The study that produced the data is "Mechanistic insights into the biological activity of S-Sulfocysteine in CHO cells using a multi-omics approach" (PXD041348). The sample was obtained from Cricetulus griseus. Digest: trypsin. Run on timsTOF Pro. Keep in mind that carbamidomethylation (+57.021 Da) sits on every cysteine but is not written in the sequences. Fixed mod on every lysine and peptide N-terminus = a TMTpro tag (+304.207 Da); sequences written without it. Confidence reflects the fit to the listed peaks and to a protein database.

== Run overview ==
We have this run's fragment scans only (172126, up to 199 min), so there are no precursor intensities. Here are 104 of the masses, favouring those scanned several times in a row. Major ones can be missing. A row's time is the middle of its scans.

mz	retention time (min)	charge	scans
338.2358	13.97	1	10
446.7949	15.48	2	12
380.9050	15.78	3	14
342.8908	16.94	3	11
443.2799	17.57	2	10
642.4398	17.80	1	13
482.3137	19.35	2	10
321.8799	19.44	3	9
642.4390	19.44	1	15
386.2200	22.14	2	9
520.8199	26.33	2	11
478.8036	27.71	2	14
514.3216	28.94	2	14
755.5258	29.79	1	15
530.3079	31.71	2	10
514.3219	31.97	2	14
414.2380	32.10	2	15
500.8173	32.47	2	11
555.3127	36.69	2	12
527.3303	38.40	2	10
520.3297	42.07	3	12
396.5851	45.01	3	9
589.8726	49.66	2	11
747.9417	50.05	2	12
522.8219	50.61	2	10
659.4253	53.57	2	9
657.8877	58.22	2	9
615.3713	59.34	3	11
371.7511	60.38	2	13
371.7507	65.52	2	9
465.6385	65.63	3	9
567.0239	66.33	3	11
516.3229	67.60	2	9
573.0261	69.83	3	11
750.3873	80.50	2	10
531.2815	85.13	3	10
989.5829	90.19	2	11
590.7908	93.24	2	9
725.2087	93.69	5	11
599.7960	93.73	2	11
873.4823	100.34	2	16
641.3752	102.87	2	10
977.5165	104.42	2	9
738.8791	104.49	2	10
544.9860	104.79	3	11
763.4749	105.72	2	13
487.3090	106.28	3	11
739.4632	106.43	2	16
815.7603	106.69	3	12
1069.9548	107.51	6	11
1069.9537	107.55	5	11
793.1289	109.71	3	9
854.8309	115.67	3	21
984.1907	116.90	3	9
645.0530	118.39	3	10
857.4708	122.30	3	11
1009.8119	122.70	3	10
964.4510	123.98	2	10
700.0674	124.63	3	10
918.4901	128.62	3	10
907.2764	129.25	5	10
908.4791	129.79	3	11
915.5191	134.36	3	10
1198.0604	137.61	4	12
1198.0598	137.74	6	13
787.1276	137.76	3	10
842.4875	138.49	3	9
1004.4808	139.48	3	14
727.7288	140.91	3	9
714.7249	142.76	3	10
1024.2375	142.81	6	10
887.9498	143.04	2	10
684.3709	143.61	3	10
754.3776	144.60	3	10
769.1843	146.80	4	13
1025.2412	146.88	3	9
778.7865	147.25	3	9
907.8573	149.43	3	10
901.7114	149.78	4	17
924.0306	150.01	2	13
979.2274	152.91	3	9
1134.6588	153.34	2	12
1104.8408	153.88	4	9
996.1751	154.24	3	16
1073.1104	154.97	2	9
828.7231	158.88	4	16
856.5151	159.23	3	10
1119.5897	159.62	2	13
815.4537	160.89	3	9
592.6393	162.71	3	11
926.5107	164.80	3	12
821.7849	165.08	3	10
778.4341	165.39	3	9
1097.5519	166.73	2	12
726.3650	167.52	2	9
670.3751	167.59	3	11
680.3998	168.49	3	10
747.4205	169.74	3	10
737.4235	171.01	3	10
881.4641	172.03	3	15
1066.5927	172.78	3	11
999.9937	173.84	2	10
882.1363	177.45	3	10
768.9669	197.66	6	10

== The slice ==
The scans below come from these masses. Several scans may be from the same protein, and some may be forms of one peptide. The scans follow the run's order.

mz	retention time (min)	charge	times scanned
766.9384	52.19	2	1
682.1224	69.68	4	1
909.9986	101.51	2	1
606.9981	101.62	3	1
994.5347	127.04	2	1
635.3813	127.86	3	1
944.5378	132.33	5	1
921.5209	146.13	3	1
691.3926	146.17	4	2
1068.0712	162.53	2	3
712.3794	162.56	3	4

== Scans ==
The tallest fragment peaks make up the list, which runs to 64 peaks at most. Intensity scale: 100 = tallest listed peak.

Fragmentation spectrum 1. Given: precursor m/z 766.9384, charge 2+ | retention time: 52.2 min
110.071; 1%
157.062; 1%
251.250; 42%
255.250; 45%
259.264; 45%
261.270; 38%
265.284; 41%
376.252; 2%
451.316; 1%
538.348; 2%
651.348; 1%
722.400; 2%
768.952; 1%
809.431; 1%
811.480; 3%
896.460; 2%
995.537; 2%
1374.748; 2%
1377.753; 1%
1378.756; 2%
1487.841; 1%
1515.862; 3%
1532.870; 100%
Candidates, best first:
- ATSSASSVSK - fairly confident
Protein: DNA repair protein XRCC1 (XRCC1, O54935)
Annotation: y(1) = 451.32, y(2) = 538.35, y(5) = 811.48, b(1) = 376.25, b(5) = 722.40, b(6) = 809.43, b(7) = 896.46, b(8) = 995.54, parent = 1532.87

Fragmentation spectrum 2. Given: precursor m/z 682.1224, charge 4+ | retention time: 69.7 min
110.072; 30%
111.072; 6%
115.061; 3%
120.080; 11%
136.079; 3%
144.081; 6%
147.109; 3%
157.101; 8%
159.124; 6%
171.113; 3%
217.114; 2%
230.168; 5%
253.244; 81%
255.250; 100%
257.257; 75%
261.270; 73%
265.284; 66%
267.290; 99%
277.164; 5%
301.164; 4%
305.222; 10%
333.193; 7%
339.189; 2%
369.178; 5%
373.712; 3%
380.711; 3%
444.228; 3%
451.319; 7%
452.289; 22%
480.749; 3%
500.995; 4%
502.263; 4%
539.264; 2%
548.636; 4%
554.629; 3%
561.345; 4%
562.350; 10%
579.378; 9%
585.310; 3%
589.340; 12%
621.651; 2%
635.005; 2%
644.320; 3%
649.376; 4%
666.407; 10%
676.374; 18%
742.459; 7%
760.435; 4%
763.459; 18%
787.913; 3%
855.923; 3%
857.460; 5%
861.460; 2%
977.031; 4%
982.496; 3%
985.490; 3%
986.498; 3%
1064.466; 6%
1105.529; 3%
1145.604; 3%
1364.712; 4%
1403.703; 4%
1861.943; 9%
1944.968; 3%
Candidates, best first:
- FHSPPDKDEAETPSQK - confident
Protein: DNA repair protein XRCC1 (XRCC1, O54935)
Annotation: y(1) = 451.32, y(2) = 579.38, y(3) = 666.41, y(4) = 763.46, y(12)^2+ = 977.03, b(1) = 452.29, b(2) = 589.34, b(3) = 676.37, b(6) = 985.49, b(9)^3+ = 554.63, b(11) = 1861.94, y(2)-NH3 = 562.35, y(3)-NH3 = 649.38, b(12)-H2O = 1944.97, a(2) = 561.35, imm(H) = 110.07, imm(F) = 120.08, b(6) isotope = 986.50

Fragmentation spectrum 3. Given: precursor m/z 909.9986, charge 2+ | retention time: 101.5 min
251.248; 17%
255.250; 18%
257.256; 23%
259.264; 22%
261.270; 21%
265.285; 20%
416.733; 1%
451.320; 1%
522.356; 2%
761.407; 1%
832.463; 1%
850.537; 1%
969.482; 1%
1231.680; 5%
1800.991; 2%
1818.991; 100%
Candidates, best first:
- EMEQFTQVAK - fairly confident
Protein: NADH dehydrogenase [ubiquinone] 1 beta subcomplex subunit 10 (Ndufb10, G3HBP7)
Annotation: y(1) = 451.32, y(2) = 522.36, y(5) = 850.54, b(5) = 969.48, parent = 1818.99

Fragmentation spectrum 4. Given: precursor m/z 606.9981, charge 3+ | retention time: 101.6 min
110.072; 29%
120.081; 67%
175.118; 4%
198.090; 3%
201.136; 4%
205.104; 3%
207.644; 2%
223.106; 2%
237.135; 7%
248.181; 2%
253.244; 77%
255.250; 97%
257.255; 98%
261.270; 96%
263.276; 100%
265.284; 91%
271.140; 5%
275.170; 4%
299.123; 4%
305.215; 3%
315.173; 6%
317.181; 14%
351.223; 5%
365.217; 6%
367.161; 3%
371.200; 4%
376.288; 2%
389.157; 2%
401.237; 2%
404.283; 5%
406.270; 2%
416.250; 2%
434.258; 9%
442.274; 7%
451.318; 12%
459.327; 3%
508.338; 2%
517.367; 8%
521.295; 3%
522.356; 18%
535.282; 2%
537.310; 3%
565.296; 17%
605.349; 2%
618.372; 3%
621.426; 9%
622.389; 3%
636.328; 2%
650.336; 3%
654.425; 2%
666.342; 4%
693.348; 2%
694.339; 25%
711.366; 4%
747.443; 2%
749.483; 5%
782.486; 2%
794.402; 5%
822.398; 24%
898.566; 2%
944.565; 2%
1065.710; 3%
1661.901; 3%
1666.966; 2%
Candidates, best first:
- EMEQFTQVAK - confident
Protein: NADH dehydrogenase [ubiquinone] 1 beta subcomplex subunit 10 (Ndufb10, G3HBP7)
Annotation: y(1) = 451.32, y(2) = 522.36, y(3) = 621.43, y(4) = 749.48, b(1) = 434.26, b(2) = 565.30, b(3) = 694.34, b(4) = 822.40, a(3) = 666.34, a(4) = 794.40, imm(F) = 120.08, intact tag = 305.22

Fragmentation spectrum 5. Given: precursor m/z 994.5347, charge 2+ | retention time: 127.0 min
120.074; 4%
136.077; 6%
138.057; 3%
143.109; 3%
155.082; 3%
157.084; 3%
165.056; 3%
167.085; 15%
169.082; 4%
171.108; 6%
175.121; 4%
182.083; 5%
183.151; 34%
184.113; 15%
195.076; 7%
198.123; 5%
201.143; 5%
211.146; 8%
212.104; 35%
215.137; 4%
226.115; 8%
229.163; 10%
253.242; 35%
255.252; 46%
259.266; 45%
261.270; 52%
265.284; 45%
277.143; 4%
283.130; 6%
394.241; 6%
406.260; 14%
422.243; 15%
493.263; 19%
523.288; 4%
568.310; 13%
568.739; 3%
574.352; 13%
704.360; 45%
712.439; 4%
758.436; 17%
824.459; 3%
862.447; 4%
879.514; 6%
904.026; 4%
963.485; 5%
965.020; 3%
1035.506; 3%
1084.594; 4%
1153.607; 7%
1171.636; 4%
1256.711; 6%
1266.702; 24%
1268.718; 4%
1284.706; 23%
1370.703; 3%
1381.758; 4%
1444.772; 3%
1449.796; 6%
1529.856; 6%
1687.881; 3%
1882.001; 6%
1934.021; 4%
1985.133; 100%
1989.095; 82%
Candidates, best first:
- TPAPSPQTSLPNPITY - confident
Protein: NADH dehydrogenase [ubiquinone] 1 beta subcomplex subunit 10 (Ndufb10, G3HBP7)
Annotation: y(1) = 182.08, y(2) = 283.13, y(4) = 493.26, y(6) = 704.36, b(1) = 406.26, b(3) = 574.35, b(5) = 758.44, b(8) = 1084.59, b(9) = 1171.64, b(10) = 1284.71, b(11) = 1381.76, b(9)-H2O = 1153.61, b(10)-H2O = 1266.70, a(10) = 1256.71, int PNPIT = 523.29, imm(Y) = 136.08

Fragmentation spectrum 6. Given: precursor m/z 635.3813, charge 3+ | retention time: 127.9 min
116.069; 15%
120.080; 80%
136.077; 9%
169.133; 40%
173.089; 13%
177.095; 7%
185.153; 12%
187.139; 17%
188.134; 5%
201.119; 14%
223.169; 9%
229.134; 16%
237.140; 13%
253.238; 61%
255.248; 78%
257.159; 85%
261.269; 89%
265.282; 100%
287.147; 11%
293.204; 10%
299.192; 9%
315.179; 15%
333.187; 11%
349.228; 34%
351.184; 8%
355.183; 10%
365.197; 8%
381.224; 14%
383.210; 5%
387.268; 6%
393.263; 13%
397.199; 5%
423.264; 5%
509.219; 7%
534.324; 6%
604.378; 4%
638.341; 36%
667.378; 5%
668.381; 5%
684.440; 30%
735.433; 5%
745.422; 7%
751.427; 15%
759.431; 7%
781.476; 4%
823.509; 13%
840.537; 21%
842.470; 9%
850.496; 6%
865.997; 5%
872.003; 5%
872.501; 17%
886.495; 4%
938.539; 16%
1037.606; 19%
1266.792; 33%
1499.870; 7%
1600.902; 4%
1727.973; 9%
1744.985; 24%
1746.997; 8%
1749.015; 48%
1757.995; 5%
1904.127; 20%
Candidates, best first:
- AFDLVVDRPVTLVR - fairly confident
Protein: NADH dehydrogenase [ubiquinone] 1 beta subcomplex subunit 10 (Ndufb10, G3HBP7)
Annotation: y(3) = 387.27, y(6) = 684.44, y(7) = 840.54, y(11) = 1266.79, b(3) = 638.34, b(4) = 751.43, b(5) = 850.50, b(11)^2+ = 759.43, y(2)-NH3 = 257.16, y(7)-NH3 = 823.51, y(8)-NH3 = 938.54, y(9)-NH3 = 1037.61, parent = 1904.13, imm(F) = 120.08

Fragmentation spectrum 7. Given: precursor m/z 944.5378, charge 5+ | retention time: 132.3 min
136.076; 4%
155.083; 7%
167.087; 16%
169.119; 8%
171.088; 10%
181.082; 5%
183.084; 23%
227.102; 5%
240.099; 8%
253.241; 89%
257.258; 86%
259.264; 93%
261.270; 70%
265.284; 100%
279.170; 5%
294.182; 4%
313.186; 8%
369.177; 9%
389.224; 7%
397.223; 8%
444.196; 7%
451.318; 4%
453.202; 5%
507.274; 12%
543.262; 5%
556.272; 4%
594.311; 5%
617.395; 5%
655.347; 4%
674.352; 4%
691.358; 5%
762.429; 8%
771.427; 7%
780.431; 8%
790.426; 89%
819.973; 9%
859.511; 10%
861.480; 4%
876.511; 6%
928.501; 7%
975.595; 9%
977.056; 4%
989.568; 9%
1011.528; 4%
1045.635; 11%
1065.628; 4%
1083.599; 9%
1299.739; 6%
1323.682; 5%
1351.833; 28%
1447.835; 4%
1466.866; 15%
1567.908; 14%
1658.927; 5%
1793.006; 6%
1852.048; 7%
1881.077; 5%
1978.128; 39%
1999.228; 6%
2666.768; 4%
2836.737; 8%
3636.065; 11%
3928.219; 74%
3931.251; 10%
Candidates, best first:
- SDSPVPPVPTSTGPKPSTTSIVPELATDPELEKK - fairly confident
Protein: Sal-like protein 2 (H671_1g2258, A0A061IJY8)
Annotation: y(1) = 451.32, y(6) = 1351.83, y(7) = 1466.87, y(8) = 1567.91, y(9)^2+ = 819.97, y(10)^2+ = 876.51, y(11) = 1881.08, y(12) = 1978.13, y(12)^2+ = 989.57, y(26) = 3636.07, b(2) = 507.27, b(3) = 594.31, b(4) = 691.36, b(5) = 790.43, b(8) = 1083.60, a(5) = 762.43, int PVP = 294.18, int KPS = 617.40

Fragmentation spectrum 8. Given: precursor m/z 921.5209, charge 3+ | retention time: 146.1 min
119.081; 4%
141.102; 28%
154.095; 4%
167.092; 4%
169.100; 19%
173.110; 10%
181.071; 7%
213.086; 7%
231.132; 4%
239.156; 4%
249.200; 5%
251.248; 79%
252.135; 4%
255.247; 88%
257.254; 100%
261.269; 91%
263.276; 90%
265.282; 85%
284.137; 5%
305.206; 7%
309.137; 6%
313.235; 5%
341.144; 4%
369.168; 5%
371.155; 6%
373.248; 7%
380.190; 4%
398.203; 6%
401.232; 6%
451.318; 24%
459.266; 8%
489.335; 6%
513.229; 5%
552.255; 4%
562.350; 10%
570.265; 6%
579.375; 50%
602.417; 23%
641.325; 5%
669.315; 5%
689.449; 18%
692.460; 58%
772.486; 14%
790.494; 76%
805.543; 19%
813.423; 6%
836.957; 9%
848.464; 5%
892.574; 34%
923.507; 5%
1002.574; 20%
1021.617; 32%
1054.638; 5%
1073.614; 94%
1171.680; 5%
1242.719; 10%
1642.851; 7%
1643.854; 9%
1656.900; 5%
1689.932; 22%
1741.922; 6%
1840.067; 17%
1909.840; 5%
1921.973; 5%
Candidates, best first:
- LAISTPDAPATQDGVESLLQK - confident
Protein: Sal-like protein 2 (H671_1g2258, A0A061IJY8)
Annotation: y(1) = 451.32, y(2) = 579.38, y(3) = 692.46, y(4) = 805.54, y(5) = 892.57, y(6) = 1021.62, y(13) = 1689.93, b(2) = 489.34, b(3) = 602.42, b(4) = 689.45, b(5) = 790.49, b(7) = 1002.57, b(8) = 1073.61, b(14) = 1642.85, b(15) = 1741.92, y(2)-NH3 = 562.35, y(13)-NH3^2+ = 836.96, b(5)-H2O = 772.49, int PATQ = 398.20, int PATQD = 513.23, b(14) isotope = 1643.85

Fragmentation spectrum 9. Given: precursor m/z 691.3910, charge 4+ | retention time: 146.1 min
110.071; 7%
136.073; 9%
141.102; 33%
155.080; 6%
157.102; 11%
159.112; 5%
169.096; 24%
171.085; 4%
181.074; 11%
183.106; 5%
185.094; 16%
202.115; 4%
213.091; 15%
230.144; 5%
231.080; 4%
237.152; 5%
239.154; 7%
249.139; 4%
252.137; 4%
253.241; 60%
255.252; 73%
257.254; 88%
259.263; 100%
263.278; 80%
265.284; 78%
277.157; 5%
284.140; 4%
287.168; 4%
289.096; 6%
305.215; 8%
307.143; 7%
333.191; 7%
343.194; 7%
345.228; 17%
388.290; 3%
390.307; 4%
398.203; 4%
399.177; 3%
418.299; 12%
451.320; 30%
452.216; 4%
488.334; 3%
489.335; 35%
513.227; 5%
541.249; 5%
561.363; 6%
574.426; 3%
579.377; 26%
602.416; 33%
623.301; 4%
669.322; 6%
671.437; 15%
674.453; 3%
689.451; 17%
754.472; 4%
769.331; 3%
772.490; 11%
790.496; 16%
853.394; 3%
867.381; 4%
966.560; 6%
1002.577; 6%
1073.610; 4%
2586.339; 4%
Same neutral mass as scan 8, at another charge and at about the same time. Recurring here: scan 8's b(2), b(3), b(4), b(5), b(7), b(8), y(1) and y(2).
Candidates, best first:
- LAISTPDAPATQDGVESLLQK - fairly confident
Protein: Sal-like protein 2 (H671_1g2258, A0A061IJY8)
Annotation: y(1) = 451.32, y(2) = 579.38, b(1) = 418.30, b(2) = 489.34, b(3) = 602.42, b(4) = 689.45, b(5) = 790.50, b(7) = 1002.58, b(8) = 1073.61, y(2)-H2O = 561.36, y(3)-H2O = 674.45, b(4)-H2O = 671.44, b(5)-H2O = 772.49, a(1) = 390.31, a(3) = 574.43, int PATQ = 398.20, int PDAPA = 452.22, int PATQD = 513.23, intact tag = 305.22

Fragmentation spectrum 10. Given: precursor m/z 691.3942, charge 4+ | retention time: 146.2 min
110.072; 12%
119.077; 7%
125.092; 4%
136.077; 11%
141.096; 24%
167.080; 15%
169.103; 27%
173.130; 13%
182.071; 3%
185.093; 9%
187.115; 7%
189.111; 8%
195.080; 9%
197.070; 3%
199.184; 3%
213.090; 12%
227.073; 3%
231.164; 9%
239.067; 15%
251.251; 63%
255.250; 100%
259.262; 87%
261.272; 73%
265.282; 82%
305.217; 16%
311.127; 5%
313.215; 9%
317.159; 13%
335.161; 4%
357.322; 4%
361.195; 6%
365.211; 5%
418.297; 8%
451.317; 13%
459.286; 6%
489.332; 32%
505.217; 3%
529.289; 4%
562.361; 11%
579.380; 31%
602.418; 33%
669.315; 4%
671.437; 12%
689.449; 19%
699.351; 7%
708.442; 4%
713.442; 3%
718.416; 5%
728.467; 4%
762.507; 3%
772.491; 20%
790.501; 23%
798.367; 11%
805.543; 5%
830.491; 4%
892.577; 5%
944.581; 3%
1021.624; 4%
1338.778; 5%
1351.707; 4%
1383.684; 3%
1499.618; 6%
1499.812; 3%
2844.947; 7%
Same neutral mass as scan 8, in a different charge state and at about the same time. Shared peaks include that scan's b(3), b(4), b(5), y(1), y(2), y(4), y(5) and y(6).
Candidates, best first:
- LAISTPDAPATQDGVESLLQK - confident
Protein: Sal-like protein 2 (H671_1g2258, A0A061IJY8)
Annotation: y(1) = 451.32, y(2) = 579.38, y(4) = 805.54, y(5) = 892.58, y(6) = 1021.62, b(1) = 418.30, b(2) = 489.33, b(3) = 602.42, b(4) = 689.45, b(5) = 790.50, b(4)-H2O = 671.44, b(5)-H2O = 772.49, a(5) = 762.51

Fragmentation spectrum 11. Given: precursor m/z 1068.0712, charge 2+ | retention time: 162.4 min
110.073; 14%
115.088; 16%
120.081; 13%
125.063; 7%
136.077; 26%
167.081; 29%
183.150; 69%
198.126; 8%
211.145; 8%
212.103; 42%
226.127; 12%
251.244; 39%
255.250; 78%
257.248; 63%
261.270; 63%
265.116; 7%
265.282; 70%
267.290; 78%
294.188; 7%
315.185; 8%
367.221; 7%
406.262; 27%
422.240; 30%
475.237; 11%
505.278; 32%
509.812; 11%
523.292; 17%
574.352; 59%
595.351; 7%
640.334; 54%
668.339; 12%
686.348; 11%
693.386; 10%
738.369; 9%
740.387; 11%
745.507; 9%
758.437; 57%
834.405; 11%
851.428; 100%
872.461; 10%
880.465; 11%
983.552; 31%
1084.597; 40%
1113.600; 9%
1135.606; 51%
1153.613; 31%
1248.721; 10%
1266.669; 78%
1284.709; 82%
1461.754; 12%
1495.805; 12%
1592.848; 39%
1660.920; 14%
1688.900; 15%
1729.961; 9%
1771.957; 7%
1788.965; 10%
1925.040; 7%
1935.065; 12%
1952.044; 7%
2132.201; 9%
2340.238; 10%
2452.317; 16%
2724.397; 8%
Against scan 5, the neutral mass is about 147.07 Da heavier. Recurring here: scan 5's b(1), b(3), b(5), b(8) and b(10). Shifted by that mass: scan 5's y(4) to 640.33 (y(5) here), y(6) to 851.43 (y(7) here).
Candidates, best first:
- TPAPSPQTSLPNPITYF - confident
Protein: NADH dehydrogenase [ubiquinone] 1 beta subcomplex subunit 10 (Ndufb10, G3HBP7)
Annotation: y(5) = 640.33, y(7) = 851.43, b(1) = 406.26, b(3) = 574.35, b(5) = 758.44, b(7) = 983.55, b(8) = 1084.60, b(10) = 1284.71, b(12) = 1495.81, b(13) = 1592.85, y(7)-NH3 = 834.41, b(9)-H2O = 1153.61, b(15)-H2O = 1788.97, b(16)-H2O = 1952.04, int LPNP = 422.24, int PNPITY = 686.35, imm(F) = 120.08, imm(Y) = 136.08

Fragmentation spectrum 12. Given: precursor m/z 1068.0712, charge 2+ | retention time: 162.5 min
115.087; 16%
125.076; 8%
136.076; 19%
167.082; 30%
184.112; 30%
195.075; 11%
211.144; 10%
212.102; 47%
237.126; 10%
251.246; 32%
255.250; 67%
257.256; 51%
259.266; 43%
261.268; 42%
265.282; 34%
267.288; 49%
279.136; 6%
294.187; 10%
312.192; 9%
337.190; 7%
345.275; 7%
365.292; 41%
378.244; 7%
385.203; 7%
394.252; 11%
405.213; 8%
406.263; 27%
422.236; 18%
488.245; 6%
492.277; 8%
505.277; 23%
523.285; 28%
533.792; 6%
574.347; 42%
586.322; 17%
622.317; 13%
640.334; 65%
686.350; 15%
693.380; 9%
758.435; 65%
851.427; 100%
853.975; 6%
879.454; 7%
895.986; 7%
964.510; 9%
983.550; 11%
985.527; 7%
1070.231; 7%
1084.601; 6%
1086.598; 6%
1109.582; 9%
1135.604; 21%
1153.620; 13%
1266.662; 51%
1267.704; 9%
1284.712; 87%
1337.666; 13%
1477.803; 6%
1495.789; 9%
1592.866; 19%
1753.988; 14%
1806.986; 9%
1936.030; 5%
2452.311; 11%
The same precursor as scan 11 and at about the same time. Recurring here: that scan's b(5), b(7), b(8), b(10), b(12), b(13), y(5) and y(7).
Candidates, best first:
- TPAPSPQTSLPNPITYF - confident
Protein: NADH dehydrogenase [ubiquinone] 1 beta subcomplex subunit 10 (Ndufb10, G3HBP7)
Annotation: y(5) = 640.33, y(7) = 851.43, y(8) = 964.51, b(1) = 406.26, b(3) = 574.35, b(5) = 758.44, b(7) = 983.55, b(8) = 1084.60, b(10) = 1284.71, b(12) = 1495.79, b(13) = 1592.87, b(15) = 1806.99, y(5)-H2O = 622.32, b(9)-H2O = 1153.62, b(10)-NH3 = 1267.70, b(12)-H2O = 1477.80, int PIT = 312.19, int LPNP = 422.24, int PNPIT = 523.29, int PNPITY = 686.35, imm(Y) = 136.08

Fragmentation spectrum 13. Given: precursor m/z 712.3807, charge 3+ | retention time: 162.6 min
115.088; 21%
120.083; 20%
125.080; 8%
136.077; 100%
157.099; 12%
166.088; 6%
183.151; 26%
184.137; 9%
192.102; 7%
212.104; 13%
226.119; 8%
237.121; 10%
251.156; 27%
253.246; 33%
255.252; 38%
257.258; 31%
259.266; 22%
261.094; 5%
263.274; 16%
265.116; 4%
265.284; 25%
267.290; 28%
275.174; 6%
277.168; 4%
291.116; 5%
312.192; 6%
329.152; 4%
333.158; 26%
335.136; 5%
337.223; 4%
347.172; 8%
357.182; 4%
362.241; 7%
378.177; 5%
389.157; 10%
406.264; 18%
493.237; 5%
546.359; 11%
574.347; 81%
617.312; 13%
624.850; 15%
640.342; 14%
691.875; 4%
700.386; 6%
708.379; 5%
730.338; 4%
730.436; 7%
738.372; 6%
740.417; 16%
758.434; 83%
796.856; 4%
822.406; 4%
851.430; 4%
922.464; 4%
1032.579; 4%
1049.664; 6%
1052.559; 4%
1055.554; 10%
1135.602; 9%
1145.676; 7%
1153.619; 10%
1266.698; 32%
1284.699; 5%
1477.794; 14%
Same neutral mass as scan 11, at another charge and at about the same time. Recurring here: scan 11's b(1), b(3), b(5), b(10), y(5) and y(7).
Candidates, best first:
- TPAPSPQTSLPNPITYF - fairly confident
Protein: NADH dehydrogenase [ubiquinone] 1 beta subcomplex subunit 10 (Ndufb10, G3HBP7)
Annotation: y(1) = 166.09, y(2) = 329.15, y(5) = 640.34, y(7) = 851.43, b(1) = 406.26, b(3) = 574.35, b(5) = 758.43, b(10) = 1284.70, b(5)-H2O = 740.42, b(9)-H2O = 1153.62, b(10)-H2O = 1266.70, b(12)-H2O = 1477.79, a(3) = 546.36, int PN = 212.10, int PQ = 226.12, int PIT = 312.19, imm(F) = 120.08, imm(Y) = 136.08

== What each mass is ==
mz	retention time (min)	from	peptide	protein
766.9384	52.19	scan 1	ATSSASSVSK	XRCC1
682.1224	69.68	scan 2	FHSPPDKDEAETPSQK	XRCC1
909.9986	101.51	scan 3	EMEQFTQVAK	Ndufb10
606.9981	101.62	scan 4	EMEQFTQVAK	Ndufb10
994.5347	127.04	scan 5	TPAPSPQTSLPNPITY	Ndufb10
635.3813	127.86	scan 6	AFDLVVDRPVTLVR	Ndufb10
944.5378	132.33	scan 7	SDSPVPPVPTSTGPKPSTTSIVPELATDPELEKK	Sal-like protein 2 (A0A061IJY8)
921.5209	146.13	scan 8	LAISTPDAPATQDGVESLLQK	Sal-like protein 2 (A0A061IJY8)
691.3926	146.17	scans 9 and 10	LAISTPDAPATQDGVESLLQK	Sal-like protein 2 (A0A061IJY8)
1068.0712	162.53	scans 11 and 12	TPAPSPQTSLPNPITYF	Ndufb10
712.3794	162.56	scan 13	TPAPSPQTSLPNPITYF	Ndufb10

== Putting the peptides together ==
- Scans 1 and 2: 2 peptides of DNA repair protein XRCC1 (XRCC1, O54935). These scans cover residues 153-168 and 225-234 of its 633 residues.
- Scans 3, 4, 5, 6, 11, 12 and 13: 4 peptides of NADH dehydrogenase [ubiquinone] 1 beta subcomplex subunit 10 (Ndufb10, G3HBP7). These scans cover residues 17-33, 36-49 and 128-137 of its 176 residues.
- Scans 7, 8, 9 and 10: 2 peptides of Sal-like protein 2 (H671_1g2258, A0A061IJY8). These scans cover residues 915-948 and 969-989 of its 1447 residues.